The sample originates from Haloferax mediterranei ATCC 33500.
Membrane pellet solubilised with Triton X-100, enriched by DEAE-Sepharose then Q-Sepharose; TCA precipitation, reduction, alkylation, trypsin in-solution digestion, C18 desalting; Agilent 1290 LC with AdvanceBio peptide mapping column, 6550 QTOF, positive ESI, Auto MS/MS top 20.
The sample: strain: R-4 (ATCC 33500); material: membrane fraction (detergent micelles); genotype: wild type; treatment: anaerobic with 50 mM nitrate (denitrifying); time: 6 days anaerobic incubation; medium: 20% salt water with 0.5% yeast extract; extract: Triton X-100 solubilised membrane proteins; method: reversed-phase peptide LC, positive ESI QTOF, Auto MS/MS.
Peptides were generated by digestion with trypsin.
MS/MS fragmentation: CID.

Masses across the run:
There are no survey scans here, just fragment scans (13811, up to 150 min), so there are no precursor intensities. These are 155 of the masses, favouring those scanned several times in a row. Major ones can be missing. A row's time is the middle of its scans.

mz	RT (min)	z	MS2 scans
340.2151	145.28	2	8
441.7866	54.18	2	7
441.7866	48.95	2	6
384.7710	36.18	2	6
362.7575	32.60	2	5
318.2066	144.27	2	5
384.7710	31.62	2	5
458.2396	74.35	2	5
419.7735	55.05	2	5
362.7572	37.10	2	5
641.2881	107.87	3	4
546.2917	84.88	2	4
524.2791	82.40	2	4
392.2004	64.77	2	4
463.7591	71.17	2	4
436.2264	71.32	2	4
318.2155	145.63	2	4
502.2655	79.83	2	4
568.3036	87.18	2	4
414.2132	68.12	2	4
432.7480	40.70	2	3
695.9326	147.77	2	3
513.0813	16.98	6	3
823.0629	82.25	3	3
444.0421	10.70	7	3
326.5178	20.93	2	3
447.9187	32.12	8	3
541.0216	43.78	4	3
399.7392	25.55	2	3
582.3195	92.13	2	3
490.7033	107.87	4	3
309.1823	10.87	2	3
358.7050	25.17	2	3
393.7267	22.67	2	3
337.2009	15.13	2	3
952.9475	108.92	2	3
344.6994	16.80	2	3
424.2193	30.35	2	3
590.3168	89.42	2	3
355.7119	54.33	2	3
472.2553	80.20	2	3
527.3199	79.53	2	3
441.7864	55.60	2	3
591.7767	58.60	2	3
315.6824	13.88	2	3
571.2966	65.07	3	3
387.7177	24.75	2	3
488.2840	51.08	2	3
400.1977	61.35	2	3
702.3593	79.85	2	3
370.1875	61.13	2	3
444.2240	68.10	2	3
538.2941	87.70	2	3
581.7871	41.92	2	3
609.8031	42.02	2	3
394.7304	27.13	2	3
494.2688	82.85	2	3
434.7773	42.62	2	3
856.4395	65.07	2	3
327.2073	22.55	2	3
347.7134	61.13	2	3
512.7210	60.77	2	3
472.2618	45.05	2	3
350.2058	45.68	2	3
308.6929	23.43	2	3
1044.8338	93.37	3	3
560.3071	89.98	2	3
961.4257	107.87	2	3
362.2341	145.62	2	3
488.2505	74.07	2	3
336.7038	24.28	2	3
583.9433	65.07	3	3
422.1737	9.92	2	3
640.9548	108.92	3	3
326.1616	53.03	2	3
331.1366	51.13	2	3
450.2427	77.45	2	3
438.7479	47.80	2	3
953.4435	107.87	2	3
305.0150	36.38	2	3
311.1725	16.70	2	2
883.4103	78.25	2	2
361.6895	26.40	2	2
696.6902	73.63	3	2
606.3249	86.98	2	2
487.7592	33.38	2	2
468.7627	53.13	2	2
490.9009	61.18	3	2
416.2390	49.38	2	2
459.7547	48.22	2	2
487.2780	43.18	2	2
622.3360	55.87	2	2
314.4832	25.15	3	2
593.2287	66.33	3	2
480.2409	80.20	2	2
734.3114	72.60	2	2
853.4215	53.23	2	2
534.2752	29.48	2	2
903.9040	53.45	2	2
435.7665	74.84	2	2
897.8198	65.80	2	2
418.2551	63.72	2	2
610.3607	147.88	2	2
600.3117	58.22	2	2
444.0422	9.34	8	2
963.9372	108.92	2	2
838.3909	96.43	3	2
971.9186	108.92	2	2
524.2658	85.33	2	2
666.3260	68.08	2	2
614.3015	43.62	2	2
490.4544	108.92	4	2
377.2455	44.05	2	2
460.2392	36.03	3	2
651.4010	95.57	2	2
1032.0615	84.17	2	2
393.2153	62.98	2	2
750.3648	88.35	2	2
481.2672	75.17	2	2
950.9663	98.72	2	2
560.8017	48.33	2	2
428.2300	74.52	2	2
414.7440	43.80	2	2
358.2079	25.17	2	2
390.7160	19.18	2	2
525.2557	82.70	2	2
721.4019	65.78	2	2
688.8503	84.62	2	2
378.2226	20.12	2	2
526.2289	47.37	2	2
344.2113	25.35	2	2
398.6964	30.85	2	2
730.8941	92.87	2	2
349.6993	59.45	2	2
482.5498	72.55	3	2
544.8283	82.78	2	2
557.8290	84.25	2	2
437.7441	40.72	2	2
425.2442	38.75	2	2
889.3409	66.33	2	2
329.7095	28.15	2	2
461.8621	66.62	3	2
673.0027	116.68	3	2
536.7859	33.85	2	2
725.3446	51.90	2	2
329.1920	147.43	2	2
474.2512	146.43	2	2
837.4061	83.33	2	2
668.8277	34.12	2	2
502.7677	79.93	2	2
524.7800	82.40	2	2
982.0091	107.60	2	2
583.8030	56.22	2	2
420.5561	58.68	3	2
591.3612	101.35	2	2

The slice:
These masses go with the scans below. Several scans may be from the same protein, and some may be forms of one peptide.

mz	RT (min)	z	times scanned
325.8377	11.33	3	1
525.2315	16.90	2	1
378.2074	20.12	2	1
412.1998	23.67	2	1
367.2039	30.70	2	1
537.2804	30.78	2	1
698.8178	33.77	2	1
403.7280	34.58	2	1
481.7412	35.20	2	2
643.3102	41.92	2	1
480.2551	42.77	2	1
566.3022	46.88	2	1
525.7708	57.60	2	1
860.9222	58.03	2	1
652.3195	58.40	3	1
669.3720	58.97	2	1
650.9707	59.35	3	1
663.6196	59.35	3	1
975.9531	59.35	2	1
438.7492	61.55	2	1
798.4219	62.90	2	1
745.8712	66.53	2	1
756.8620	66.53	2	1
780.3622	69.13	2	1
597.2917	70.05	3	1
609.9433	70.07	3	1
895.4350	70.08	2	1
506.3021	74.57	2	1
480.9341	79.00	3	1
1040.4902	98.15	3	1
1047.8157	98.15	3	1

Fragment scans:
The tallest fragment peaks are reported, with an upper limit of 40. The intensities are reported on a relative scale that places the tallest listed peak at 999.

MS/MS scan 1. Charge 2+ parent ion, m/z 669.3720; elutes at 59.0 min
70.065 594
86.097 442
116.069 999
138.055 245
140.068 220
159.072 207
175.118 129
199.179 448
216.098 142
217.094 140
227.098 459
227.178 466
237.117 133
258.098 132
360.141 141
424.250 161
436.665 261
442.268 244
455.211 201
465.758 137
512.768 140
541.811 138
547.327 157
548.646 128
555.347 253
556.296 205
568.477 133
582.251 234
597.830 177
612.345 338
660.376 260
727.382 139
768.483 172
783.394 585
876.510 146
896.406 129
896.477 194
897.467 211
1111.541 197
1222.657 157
Interpreted peaks:
- 116.069: y1
- 360.141: y3
- 783.394: y7
- 896.477: y8
- 512.768: y9++
- 556.296: y10++
- 227.178: b2
- 442.268: b4
- 555.347: b5
- 768.483: b7
- 547.327: b10++
- 1222.657: b11
- 227.098: y2-H2O
- 455.211: y4-H2O
- 424.250: b4-H2O
- 199.179: a2
- 660.376: p-H2O++
- 216.098: internal SQ
- 70.065: imm. P
- 86.097: imm. L/I
Best hit: LLSQIGRPIDEP, almost certain

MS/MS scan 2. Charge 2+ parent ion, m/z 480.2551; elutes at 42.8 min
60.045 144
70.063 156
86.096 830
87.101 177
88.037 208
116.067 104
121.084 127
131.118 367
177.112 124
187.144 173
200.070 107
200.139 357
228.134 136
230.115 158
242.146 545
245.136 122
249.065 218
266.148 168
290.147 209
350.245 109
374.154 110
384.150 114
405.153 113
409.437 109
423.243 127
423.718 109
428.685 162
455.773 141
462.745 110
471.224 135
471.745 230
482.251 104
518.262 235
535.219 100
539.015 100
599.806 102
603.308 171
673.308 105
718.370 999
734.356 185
Interpreted peaks:
- 290.147: y2
- 518.262: y4
- 718.370: y6
- 423.718: y7++
- 242.146: b2
- 471.745: p-NH3++
- 60.045: imm. S
- 86.096: imm. L/I
Best hit: LQSILDDR, more likely than not

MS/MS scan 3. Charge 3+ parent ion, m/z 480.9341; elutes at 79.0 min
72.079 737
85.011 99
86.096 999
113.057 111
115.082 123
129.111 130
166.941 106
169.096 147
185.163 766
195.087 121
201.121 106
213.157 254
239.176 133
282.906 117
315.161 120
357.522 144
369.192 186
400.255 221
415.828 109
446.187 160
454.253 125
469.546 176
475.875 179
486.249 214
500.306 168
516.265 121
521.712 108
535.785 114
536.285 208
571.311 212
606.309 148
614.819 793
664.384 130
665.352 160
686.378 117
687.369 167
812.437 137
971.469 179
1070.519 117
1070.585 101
Interpreted peaks:
- 369.192: y3
- 516.265: y4
- 686.378: y6
- 486.249: y9++
- 1070.585: y10
- 535.785: y10++
- 571.311: y11++
- 614.819: y12++
- 213.157: b2
- 812.437: b9
- 606.309: y12-NH3++
- 185.163: a2
- 195.087: internal GH
- 315.161: internal SAVG
- 72.079: imm. V
- 86.096: imm. L/I
- 129.111: imm. R
Best hit: LVSAVGLDGIFGHR, almost certain

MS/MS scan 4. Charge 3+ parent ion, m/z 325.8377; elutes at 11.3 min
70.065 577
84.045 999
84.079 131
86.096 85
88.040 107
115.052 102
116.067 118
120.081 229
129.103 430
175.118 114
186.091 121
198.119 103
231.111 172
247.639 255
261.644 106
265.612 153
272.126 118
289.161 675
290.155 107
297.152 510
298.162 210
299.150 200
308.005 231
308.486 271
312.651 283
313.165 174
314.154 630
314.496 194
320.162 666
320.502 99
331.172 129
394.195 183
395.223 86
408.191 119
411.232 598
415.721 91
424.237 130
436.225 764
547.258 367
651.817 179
Interpreted peaks:
- 175.118: y1
- 289.161: y2
- 436.225: y3
- 331.172: y5++
- 395.223: y6++
- 547.258: y4-NH3
- 297.152: b3-H2O
- 320.162: p-NH3+++
- 411.232: internal GKPQ
- 70.065: imm. P
- 84.045: imm. E-H2O
- 84.079: imm. K-NH3
- 120.081: imm. F
Best hit: EGKPQFNR, highly likely

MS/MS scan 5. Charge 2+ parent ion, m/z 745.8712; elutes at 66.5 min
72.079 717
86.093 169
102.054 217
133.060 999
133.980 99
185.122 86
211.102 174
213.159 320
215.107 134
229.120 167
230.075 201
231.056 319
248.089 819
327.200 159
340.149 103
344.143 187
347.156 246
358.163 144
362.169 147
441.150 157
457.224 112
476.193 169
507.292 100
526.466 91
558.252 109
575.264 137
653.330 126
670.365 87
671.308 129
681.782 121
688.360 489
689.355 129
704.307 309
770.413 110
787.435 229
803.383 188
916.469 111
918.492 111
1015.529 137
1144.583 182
Interpreted peaks:
- 133.060: y1
- 248.089: y2
- 347.156: y3
- 476.193: y4
- 575.264: y5
- 704.307: y6
- 803.383: y7
- 213.159: b2
- 327.200: b3
- 688.360: b6
- 787.435: b7
- 916.469: b8
- 1015.529: b9
- 1144.583: b10
- 230.075: y2-H2O
- 558.252: y5-NH3
- 507.292: b5-H2O
- 670.365: b6-H2O
- 770.413: b7-NH3
- 344.143: internal EVD
- 362.169: internal PTY
- 457.224: internal VEVE
- 72.079: imm. V
- 102.054: imm. E
Best hit: VLNPTYVEVEVDN, almost certain

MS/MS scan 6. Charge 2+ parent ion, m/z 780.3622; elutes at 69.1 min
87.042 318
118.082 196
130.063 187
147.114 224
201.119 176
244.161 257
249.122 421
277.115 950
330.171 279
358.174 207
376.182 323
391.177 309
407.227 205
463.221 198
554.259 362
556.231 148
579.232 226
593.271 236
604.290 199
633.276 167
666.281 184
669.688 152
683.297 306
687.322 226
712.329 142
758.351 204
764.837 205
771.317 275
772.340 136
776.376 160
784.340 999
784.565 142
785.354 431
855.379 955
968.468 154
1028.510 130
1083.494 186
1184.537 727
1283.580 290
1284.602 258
Interpreted peaks:
- 554.259: y4
- 683.297: y5
- 784.340: y6
- 855.379: y7
- 968.468: y8
- 1083.494: y9
- 1184.537: y10
- 1283.580: y11
- 277.115: b2
- 376.182: b3
- 776.376: b7
- 666.281: y5-NH3
- 358.174: b3-H2O
- 687.322: b6-H2O
- 249.122: a2
Best hit: EFVTDLATEYTDR, almost certain

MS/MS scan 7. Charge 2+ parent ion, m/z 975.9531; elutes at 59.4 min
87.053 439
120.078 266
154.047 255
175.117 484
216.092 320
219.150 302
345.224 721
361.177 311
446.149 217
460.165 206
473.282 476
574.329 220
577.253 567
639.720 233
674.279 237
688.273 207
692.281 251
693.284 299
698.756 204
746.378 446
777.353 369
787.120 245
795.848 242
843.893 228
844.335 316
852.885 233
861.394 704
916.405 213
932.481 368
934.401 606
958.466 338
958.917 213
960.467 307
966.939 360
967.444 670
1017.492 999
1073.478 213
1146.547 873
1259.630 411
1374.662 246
Interpreted peaks:
- 175.117: y1
- 345.224: y3
- 473.282: y4
- 574.329: y5
- 746.378: y7
- 861.394: y8
- 960.467: y9
- 1017.492: y10
- 1146.547: y11
- 1259.630: y12
- 1374.662: y13
- 852.885: y16++
- 577.253: b5
- 692.281: b6
- 934.401: b8
- 843.893: y16-H2O++
- 674.279: b6-H2O
- 916.405: b8-H2O
- 1073.478: b10-NH3
- 219.150: a2
- 966.939: p-H2O++
- 967.444: p-NH3++
- 446.149: internal NTDD
- 120.078: imm. F
Best hit: VFNTDDLEGVDGDTQAVR, almost certain

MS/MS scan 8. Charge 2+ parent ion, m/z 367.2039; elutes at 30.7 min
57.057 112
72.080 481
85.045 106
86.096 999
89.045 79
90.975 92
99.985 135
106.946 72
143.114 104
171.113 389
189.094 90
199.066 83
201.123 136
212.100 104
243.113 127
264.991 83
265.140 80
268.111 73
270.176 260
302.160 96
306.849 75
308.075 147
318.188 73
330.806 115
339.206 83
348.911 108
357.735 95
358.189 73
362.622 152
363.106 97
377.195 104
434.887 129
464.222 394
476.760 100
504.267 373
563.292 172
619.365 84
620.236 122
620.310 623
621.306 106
Interpreted peaks:
- 377.195: y3
- 464.222: y4
- 563.292: y5
- 620.310: y6
- 171.113: b2
- 270.176: b3
- 339.206: b4-H2O
- 143.114: a2
- 358.189: p-H2O++
- 72.080: imm. V
- 86.096: imm. L/I
Best hit: LGVSMAR, highly likely

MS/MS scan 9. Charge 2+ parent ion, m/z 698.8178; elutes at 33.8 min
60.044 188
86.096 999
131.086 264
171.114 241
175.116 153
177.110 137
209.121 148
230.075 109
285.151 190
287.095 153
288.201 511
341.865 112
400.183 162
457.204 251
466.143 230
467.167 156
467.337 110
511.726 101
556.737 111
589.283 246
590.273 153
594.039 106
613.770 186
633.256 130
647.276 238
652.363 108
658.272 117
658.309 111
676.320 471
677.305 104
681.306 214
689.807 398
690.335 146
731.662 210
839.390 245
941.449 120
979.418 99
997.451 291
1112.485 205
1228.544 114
Interpreted peaks:
- 175.116: y1
- 288.201: y2
- 589.283: y5
- 676.320: y6
- 839.390: y7
- 997.451: y9
- 1112.485: y10
- 556.737: y10++
- 613.770: y12++
- 171.114: b2
- 285.151: b4
- 400.183: b5
- 457.204: b6
- 658.309: y6-H2O
- 689.807: p-H2O++
- 230.075: internal GGD
- 287.095: internal GGGD
- 60.044: imm. S
- 86.096: imm. L/I
Best hit: LGGGDGTYSEGDLR, almost certain

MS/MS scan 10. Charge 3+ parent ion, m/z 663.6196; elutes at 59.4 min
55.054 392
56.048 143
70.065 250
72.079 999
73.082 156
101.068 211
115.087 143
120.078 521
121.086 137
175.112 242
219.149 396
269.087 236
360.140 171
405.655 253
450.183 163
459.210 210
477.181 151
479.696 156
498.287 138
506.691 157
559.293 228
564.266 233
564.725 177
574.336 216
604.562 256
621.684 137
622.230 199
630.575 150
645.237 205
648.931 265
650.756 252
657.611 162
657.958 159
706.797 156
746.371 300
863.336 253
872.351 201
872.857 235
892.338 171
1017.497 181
Interpreted peaks:
- 574.336: y5
- 746.371: y7
- 1017.497: y10
- 706.797: y13++
- 863.336: y16-NH3++
- 219.149: a2
- 657.611: p-H2O+++
- 657.958: p-NH3+++
- 72.079: imm. V
- 120.078: imm. F
- 73.082: imm. V isotope
Best hit: VFNTDDLEGVDGDTQAVR + a calcium ion in place of two protons (+37.947 Da) (site open), about even

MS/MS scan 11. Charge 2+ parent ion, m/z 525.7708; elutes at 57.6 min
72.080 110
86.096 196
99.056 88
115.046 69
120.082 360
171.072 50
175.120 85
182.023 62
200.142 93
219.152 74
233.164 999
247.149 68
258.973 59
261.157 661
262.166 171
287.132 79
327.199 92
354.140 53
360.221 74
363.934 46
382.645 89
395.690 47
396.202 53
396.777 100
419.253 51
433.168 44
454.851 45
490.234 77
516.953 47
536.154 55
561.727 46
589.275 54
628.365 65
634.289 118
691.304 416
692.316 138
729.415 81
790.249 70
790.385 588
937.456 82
Interpreted peaks:
- 175.120: y1
- 490.234: y3
- 634.289: y5
- 691.304: y6
- 790.385: y7
- 395.690: y7++
- 937.456: y8
- 261.157: b2
- 360.221: b3
- 287.132: y2-NH3
- 233.164: a2
- 72.080: imm. V
- 86.096: imm. L/I
- 120.082: imm. F
Best hit: LFVGGSWER, almost certain

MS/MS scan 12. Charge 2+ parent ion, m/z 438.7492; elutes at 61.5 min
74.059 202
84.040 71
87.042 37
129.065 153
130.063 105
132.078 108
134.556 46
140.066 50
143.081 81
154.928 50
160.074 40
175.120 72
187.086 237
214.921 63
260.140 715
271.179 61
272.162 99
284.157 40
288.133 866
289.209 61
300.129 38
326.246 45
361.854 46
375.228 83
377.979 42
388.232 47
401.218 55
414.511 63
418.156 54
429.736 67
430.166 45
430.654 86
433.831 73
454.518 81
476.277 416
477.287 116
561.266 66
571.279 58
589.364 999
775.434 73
Interpreted peaks:
- 175.120: y1
- 375.228: y3
- 476.277: y4
- 589.364: y5
- 775.434: y6
- 388.232: y6++
- 288.133: b2
- 401.218: b3
- 271.179: y2-NH3
- 571.279: b5-H2O
- 74.059: a1
- 260.140: a2
Best hit: TWLTSLR, almost certain

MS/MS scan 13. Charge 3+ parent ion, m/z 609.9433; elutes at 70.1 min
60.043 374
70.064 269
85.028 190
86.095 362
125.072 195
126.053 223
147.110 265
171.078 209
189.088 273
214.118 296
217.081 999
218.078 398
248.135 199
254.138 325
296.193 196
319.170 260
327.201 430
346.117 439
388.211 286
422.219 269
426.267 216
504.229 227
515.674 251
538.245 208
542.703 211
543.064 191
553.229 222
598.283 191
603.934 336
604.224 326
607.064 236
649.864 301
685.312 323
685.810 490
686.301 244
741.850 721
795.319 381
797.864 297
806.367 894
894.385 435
Interpreted peaks: no assignments
Best hit: no reliable match

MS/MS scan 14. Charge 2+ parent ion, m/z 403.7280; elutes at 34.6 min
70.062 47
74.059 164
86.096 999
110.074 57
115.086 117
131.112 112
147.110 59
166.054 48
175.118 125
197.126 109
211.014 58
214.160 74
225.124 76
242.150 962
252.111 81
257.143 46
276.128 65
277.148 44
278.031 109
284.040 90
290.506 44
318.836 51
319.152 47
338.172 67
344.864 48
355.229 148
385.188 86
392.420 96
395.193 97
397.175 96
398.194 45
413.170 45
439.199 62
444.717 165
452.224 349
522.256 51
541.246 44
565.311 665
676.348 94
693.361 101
Interpreted peaks:
- 175.118: y1
- 452.224: y4
- 565.311: y5
- 693.361: y6
- 242.150: b2
- 355.229: b3
- 676.348: y6-NH3
- 225.124: b2-NH3
- 86.096: imm. L/I
Best hit: IQIGGYR, highly likely

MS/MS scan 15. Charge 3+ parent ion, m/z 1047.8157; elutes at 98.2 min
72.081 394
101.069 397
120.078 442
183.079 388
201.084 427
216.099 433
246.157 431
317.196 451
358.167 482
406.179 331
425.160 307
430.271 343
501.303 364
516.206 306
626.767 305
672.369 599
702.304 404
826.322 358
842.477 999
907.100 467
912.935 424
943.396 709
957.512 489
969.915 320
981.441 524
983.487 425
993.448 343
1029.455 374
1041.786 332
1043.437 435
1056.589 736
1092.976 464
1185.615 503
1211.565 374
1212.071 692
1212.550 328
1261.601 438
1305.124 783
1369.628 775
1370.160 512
Interpreted peaks:
- 246.157: y2
- 317.196: y3
- 430.271: y4
- 501.303: y5
- 672.369: y7
- 842.477: y9
- 957.512: y10
- 1056.589: y11
- 1185.615: y12
- 1211.565: y24++
- 201.084: b2
- 183.079: b2-H2O
- 516.206: b5-H2O
- 702.304: b7-H2O
- 358.167: internal QAAS
- 72.081: imm. V
- 101.069: imm. Q
- 120.078: imm. F
- 1212.071: y24++ isotope
Best hit: EAGFESVDDVQAASQSELAEVDGIGNALAAR plus a sodium ion in place of a proton (+21.982 Da), site not determined, about even

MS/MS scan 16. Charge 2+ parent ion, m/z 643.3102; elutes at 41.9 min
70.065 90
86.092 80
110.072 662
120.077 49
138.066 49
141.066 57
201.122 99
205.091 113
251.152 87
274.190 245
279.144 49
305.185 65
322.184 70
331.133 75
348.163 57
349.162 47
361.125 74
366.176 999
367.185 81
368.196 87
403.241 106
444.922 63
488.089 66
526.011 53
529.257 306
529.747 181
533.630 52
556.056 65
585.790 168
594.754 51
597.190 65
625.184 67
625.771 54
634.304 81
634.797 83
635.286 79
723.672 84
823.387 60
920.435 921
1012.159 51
Interpreted peaks:
- 274.190: y2
- 823.387: y7
- 920.435: y8
- 529.257: y9++
- 585.790: y10++
- 366.176: b3
- 348.163: b3-H2O
- 201.122: a2
- 634.304: p-H2O++
- 634.797: p-NH3++
- 70.065: imm. P
- 110.072: imm. H
Best hit: DLHPSGFEEVR, almost certain

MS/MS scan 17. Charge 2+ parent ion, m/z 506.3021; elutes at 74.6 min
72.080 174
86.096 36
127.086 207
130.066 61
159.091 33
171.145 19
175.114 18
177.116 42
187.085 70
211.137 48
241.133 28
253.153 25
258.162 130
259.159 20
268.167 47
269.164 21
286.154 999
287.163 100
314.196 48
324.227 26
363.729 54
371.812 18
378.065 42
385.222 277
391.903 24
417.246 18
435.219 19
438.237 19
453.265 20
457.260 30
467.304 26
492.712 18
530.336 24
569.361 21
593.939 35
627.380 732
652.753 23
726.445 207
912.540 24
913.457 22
Interpreted peaks:
- 417.246: y3
- 530.336: y4
- 627.380: y5
- 314.196: y5++
- 726.445: y6
- 363.729: y6++
- 912.540: y7
- 286.154: b2
- 385.222: b3
- 258.162: a2
- 324.227: internal PII
- 72.080: imm. V
- 86.096: imm. L/I
- 159.091: imm. W
Best hit: VWVPIIER, almost certain

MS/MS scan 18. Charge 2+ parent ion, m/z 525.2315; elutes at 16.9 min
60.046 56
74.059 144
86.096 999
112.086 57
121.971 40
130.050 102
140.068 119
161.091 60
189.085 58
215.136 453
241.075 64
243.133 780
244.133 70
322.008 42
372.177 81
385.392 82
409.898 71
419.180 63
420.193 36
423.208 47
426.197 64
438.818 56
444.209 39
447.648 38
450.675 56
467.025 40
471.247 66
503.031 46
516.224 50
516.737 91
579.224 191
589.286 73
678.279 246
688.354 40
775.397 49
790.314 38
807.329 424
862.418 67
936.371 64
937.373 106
Interpreted peaks:
- 419.180: y3
- 579.224: y4
- 678.279: y5
- 807.329: y6
- 936.371: y7
- 243.133: b2
- 372.177: b3
- 471.247: b4
- 790.314: y6-NH3
- 215.136: a2
- 516.224: p-H2O++
- 86.096: imm. L/I
- 112.086: imm. R-NH3
Best hit: IEEVC[Carbamidomethyl]EDR, almost certain

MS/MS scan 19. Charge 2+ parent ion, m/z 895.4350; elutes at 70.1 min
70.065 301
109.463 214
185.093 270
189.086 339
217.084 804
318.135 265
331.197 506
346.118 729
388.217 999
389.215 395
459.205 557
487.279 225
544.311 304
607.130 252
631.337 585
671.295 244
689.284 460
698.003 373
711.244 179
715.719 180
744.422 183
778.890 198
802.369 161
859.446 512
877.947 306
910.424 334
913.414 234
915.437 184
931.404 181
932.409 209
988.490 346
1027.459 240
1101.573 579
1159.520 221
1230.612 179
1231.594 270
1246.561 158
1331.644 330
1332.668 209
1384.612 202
Interpreted peaks:
- 331.197: y3
- 388.217: y4
- 487.279: y5
- 544.311: y6
- 631.337: y7
- 744.422: y8
- 859.446: y9
- 988.490: y10
- 1101.573: y11
- 1230.612: y12
- 1331.644: y13
- 217.084: b2
- 346.118: b3
- 459.205: b4
- 689.284: b6
- 802.369: b7
- 1159.520: b10
- 1246.561: b11
- 778.890: y15-NH3++
- 913.414: b8-H2O
- 189.086: a2
- 70.065: imm. P
Best hit: SEEITELEDISGVGPSK, almost certain

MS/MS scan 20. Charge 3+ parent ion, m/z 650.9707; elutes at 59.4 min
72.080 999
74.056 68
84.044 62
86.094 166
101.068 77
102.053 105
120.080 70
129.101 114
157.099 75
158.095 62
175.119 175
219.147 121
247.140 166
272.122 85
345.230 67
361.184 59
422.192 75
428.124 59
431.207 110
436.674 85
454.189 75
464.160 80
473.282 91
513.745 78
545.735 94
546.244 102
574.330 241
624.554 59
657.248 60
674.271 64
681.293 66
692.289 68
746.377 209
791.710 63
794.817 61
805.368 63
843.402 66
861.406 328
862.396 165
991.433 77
The same neutral mass as scan 7, in a different charge state and at about the same time. Shared peaks include that scan's b6, y1, y4, y5, y7 and y8.
Interpreted peaks:
- 175.119: y1
- 473.282: y4
- 574.330: y5
- 746.377: y7
- 861.406: y8
- 431.207: y8++
- 247.140: b2
- 361.184: b3
- 692.289: b6
- 805.368: b7
- 991.433: b9
- 158.095: y1-NH3
- 843.402: y8-H2O
- 674.271: b6-H2O
- 219.147: a2
- 272.122: internal GVD
- 72.080: imm. V
- 84.044: imm. E-H2O
- 86.094: imm. L/I
- 120.080: imm. F
Best hit: VFNTDDLEGVDGDTQAVR, almost certain

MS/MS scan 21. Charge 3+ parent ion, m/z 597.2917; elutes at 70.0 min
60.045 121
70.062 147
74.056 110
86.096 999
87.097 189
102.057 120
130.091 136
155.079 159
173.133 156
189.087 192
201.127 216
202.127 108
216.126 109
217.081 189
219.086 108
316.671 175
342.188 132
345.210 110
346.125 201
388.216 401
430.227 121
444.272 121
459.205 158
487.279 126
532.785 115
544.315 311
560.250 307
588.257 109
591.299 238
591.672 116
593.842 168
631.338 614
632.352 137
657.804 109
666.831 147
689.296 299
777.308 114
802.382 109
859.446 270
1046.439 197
The same neutral mass as scan 19, at another charge and at about the same time. Shared peaks include that scan's b3, b4, b6, b7, y4, y5, y7 and y9.
Interpreted peaks:
- 388.216: y4
- 487.279: y5
- 631.338: y7
- 859.446: y9
- 430.227: y9++
- 217.081: b2
- 346.125: b3
- 459.205: b4
- 560.250: b5
- 689.296: b6
- 802.382: b7
- 1046.439: b9
- 60.045: a1
- 189.087: a2
- 155.079: internal GP
- 70.062: imm. P
- 86.096: imm. L/I
Best hit: SEEITELEDISGVGPSK, almost certain

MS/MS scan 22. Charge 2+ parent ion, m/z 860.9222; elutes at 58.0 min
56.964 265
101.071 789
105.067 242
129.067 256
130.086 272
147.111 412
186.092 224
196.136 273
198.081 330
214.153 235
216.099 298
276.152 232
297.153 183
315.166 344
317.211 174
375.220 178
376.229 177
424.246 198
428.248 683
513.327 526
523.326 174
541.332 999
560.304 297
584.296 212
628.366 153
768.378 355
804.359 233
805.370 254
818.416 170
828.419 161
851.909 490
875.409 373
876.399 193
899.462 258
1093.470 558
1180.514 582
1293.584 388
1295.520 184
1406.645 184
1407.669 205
Interpreted peaks:
- 147.111: y1
- 276.152: y2
- 375.220: y3
- 560.304: y5
- 804.359: y7
- 875.409: y8
- 1093.470: y10
- 1180.514: y11
- 1293.584: y12
- 315.166: b3
- 428.248: b4
- 541.332: b5
- 628.366: b6
- 130.086: y1-NH3
- 297.153: b3-H2O
- 523.326: b5-H2O
- 828.419: b8-H2O
- 899.462: b9-H2O
- 851.909: p-H2O++
- 101.071: imm. Q
Best hit: VSQLLSSMADEGQVEK, almost certain

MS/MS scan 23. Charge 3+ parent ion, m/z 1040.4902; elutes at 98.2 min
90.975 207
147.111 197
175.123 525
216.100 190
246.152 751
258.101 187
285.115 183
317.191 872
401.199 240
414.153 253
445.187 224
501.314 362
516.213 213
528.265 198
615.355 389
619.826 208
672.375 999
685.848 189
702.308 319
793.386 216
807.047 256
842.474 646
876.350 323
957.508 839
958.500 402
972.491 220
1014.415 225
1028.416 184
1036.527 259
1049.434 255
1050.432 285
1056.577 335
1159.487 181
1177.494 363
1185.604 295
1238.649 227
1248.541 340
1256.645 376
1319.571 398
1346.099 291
Interpreted peaks:
- 246.152: y2
- 317.191: y3
- 501.314: y5
- 615.355: y6
- 672.375: y7
- 842.474: y9
- 957.508: y10
- 1056.577: y11
- 1185.604: y12
- 1256.645: y13
- 1049.434: b10
- 1177.494: b11
- 1248.541: b12
- 1319.571: b13
- 1238.649: y13-H2O
- 619.826: y13-H2O++
- 516.213: b5-H2O
- 702.308: b7-H2O
- 1159.487: b11-H2O
- 401.199: internal SELA
- 1050.432: b10 isotope
Best hit: EAGFESVDDVQAASQSELAEVDGIGNALAAR, highly likely

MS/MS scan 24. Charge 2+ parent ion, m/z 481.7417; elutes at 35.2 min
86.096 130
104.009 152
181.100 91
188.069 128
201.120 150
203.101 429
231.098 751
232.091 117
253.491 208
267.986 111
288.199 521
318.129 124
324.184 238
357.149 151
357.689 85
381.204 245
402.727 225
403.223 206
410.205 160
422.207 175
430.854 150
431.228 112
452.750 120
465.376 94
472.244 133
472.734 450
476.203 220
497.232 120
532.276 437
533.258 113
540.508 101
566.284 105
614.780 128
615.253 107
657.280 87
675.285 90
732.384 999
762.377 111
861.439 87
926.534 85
Interpreted peaks:
- 288.199: y2
- 403.223: y3
- 532.276: y4
- 732.384: y6
- 861.439: y7
- 231.098: b2
- 318.129: b3
- 675.285: b6
- 357.689: y6-H2O++
- 422.207: y7-H2O++
- 657.280: b6-H2O
- 203.101: a2
- 472.734: p-H2O++
- 86.096: imm. L/I
Best hit: TESIEDLR, almost certain

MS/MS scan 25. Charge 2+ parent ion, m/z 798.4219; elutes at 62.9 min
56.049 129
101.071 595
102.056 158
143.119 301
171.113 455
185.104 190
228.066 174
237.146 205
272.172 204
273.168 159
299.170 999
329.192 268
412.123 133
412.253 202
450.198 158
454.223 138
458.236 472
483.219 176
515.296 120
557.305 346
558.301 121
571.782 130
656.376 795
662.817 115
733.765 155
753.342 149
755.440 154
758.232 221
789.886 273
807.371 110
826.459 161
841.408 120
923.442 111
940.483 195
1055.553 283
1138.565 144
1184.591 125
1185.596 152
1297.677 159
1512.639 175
Interpreted peaks:
- 272.172: y2
- 329.192: y3
- 458.236: y4
- 557.305: y5
- 656.376: y6
- 755.440: y7
- 1055.553: y10
- 1184.591: y11
- 1297.677: y12
- 171.113: b2
- 299.170: b3
- 412.253: b4
- 841.408: b8
- 940.483: b9
- 753.342: b7-NH3
- 923.442: b9-NH3
- 143.119: a2
- 101.071: imm. Q
- 102.056: imm. E
- 1185.596: y11 isotope
Best hit: GLQLEDNAVVVEGPR, almost certain

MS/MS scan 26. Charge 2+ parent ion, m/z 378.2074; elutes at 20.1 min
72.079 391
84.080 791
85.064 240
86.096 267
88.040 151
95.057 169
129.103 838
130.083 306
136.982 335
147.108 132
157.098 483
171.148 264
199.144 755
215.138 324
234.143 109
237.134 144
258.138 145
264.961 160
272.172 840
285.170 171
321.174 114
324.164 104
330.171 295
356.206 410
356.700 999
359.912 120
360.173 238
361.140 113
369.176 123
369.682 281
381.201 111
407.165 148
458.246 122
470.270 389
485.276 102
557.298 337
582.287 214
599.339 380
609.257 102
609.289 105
Interpreted peaks: no assignments
Best hit: no reliable match

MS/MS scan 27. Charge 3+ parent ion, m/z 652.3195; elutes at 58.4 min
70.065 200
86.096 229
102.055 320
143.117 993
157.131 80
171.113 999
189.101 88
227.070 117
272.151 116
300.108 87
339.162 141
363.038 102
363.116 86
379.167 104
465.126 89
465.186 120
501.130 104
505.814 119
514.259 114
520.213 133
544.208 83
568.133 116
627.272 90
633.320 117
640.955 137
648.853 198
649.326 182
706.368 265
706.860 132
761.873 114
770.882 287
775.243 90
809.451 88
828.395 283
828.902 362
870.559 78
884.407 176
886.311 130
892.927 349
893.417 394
Interpreted peaks:
- 505.814: y9++
- 648.853: y12++
- 706.368: y13++
- 770.882: y14++
- 828.395: y15++
- 892.927: y16++
- 171.113: b2
- 809.451: y7-NH3
- 761.873: y14-H2O++
- 884.407: y16-NH3++
- 143.117: a2
- 70.065: imm. P
- 86.096: imm. L/I
- 102.055: imm. E
- 828.902: y15++ isotope
Best hit: GLEDEDGNDIADVAIRPR, highly likely

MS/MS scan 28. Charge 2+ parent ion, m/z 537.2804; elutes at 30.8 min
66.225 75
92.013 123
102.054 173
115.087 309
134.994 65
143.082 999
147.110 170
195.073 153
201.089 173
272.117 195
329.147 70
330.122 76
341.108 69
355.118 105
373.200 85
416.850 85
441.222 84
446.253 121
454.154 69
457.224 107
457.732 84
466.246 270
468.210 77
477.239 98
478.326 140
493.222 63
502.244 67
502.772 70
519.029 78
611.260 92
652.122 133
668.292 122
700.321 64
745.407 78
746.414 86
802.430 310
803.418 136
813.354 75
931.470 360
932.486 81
Interpreted peaks:
- 147.110: y1
- 446.253: y4
- 745.407: y7
- 802.430: y8
- 931.470: y9
- 466.246: y9++
- 143.082: b2
- 329.147: b4
- 457.732: y9-NH3++
- 115.087: a2
- 201.089: internal AE
- 102.054: imm. E
Best hit: AAEGADLAEVK, highly likely

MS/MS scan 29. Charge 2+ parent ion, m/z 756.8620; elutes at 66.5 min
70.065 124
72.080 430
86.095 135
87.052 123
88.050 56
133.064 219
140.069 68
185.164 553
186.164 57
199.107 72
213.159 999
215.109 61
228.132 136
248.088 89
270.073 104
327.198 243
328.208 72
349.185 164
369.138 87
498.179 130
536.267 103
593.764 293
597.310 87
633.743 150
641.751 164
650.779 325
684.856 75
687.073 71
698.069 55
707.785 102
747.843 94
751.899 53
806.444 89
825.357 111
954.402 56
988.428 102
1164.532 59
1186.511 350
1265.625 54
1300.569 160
Compared with scan 5, the neutral mass is about 21.98 Da heavier. Shared peaks include scan 5's b2, b3 and y2. Shifted by that mass: that scan's y4 to 498.179, y7 to 825.357.
Interpreted peaks:
- 248.088: y2
- 498.179: y4
- 825.357: y7
- 988.428: y8
- 1186.511: y10
- 1300.569: y11
- 213.159: b2
- 327.198: b3
- 1265.625: b11
- 185.164: a2
- 747.843: p-H2O++
- 199.107: internal PT
- 228.132: internal LN
- 70.065: imm. P
- 72.080: imm. V
- 86.095: imm. L/I
Best hit: VLNPTYVEVEVDN and a sodium ion in place of a proton (+21.982 Da), position not fixed by the fragments, highly likely

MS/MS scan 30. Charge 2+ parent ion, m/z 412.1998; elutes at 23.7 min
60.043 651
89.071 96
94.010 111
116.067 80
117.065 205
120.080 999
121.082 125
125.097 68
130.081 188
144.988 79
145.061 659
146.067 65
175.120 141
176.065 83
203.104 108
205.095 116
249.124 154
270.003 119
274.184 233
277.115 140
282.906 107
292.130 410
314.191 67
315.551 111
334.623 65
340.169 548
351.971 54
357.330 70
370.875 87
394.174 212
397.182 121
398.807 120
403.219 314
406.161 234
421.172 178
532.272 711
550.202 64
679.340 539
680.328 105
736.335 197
Interpreted peaks:
- 175.120: y1
- 274.184: y2
- 532.272: y4
- 679.340: y5
- 340.169: y5++
- 145.061: b2
- 292.130: b3
- 421.172: b4
- 60.043: a1
- 117.065: a2
- 406.161: internal FEE
- 120.080: imm. F
- 121.082: imm. F isotope
Best hit: SGFEEVR, highly likely

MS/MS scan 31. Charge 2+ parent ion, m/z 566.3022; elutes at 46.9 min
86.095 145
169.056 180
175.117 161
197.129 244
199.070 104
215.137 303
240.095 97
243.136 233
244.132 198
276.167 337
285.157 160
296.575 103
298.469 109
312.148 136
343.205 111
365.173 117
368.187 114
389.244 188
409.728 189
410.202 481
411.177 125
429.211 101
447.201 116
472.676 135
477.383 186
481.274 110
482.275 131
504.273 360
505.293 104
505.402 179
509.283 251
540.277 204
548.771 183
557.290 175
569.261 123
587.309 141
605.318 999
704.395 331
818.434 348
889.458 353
Interpreted peaks:
- 175.117: y1
- 276.167: y2
- 389.244: y3
- 504.273: y4
- 605.318: y5
- 704.395: y6
- 818.434: y7
- 409.728: y7++
- 889.458: y8
- 243.136: b2
- 587.309: y5-H2O
- 410.202: b4-H2O
- 411.177: b4-NH3
- 215.137: a2
- 557.290: p-H2O++
- 285.157: internal ANV
- 86.095: imm. L/I
Best hit: ELANVTDITR, almost certain

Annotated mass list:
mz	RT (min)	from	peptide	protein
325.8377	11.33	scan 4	EGKPQFNR	rpl32
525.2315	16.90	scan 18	IEEVC[Carbamidomethyl]EDR	rpl32
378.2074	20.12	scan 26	unknown	-
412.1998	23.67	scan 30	SGFEEVR	rpl32
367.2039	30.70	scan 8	LGVSMAR	DUF2071 domain-containing protein (I3R364)
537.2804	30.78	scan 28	AAEGADLAEVK	dhaK
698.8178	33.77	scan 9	LGGGDGTYSEGDLR	Uncharacterized protein (I3R575)
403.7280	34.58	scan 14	IQIGGYR	Uncharacterized protein (I3R575)
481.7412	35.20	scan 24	TESIEDLR	paaC
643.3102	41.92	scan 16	DLHPSGFEEVR	rpl32
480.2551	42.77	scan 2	LQSILDDR (uncertain)	dhaK, if the peptide is right
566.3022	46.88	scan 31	ELANVTDITR	mat
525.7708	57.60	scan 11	LFVGGSWER	Uncharacterized protein (I3R575)
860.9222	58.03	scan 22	VSQLLSSMADEGQVEK	HTH iclR-type domain-containing protein (I3R1C1)
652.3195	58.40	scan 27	GLEDEDGNDIADVAIRPR	Uncharacterized protein (I3R575)
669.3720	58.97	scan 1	LLSQIGRPIDEP	mat
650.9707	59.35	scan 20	VFNTDDLEGVDGDTQAVR	rpl32
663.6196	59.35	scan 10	VFNTDDLEGVDGDTQAVR and a calcium ion in place of two protons (+37.947 Da), position not fixed by the fragments (only a guess)	rpl32, if the peptide is right
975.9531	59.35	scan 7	VFNTDDLEGVDGDTQAVR	rpl32
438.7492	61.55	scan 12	TWLTSLR	HTH iclR-type domain-containing protein (I3R1C1)
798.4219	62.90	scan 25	GLQLEDNAVVVEGPR	HTH iclR-type domain-containing protein (I3R1C1)
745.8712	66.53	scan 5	VLNPTYVEVEVDN	rpl32
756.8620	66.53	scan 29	VLNPTYVEVEVDN with a sodium ion in place of a proton (+21.982 Da); the site is not settled	rpl32
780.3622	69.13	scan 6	EFVTDLATEYTDR	mat
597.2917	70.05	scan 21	SEEITELEDISGVGPSK	rpl32
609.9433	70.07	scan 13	unknown	-
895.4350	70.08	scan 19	SEEITELEDISGVGPSK	rpl32
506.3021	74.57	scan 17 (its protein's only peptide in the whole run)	VWVPIIER	eif5A (rests on one peptide)
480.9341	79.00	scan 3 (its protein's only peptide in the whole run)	LVSAVGLDGIFGHR	Uncharacterized protein (I3R820) (rests on one peptide)
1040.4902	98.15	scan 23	EAGFESVDDVQAASQSELAEVDGIGNALAAR	rpl32
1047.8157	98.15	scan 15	EAGFESVDDVQAASQSELAEVDGIGNALAAR with a sodium ion in place of a proton (+21.982 Da); the site is not settled (only a guess)	rpl32, if the peptide is right

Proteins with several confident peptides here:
- Scans 1, 6 and 31: 3 peptides of S-adenosylmethionine synthase (mat, I3R5D5). These scans cover residues 238-250, 343-354 and 383-392 of its 402 residues.
- Scans 4, 5, 7, 16, 18, 19, 20, 21, 23, 29 and 30: 8 peptides of Large ribosomal subunit protein eL32 (rpl32, I3R7P2). These scans cover residues 2-18, 24-54, 117-124, 170-198, 211-218 and 222-234 of its 234 residues. Scans 10 and 15 may belong here too.
- Scans 9, 11, 14 and 27: 4 peptides of Uncharacterized protein (HFX_1679, I3R575). These scans cover residues 42-55, 169-186, 296-302 and 371-379 of its 504 residues.
- Scans 12, 22 and 25: 3 peptides of HTH iclR-type domain-containing protein (HFX_0292, I3R1C1). These scans cover residues 173-179, 200-214 and 346-361 of its 380 residues.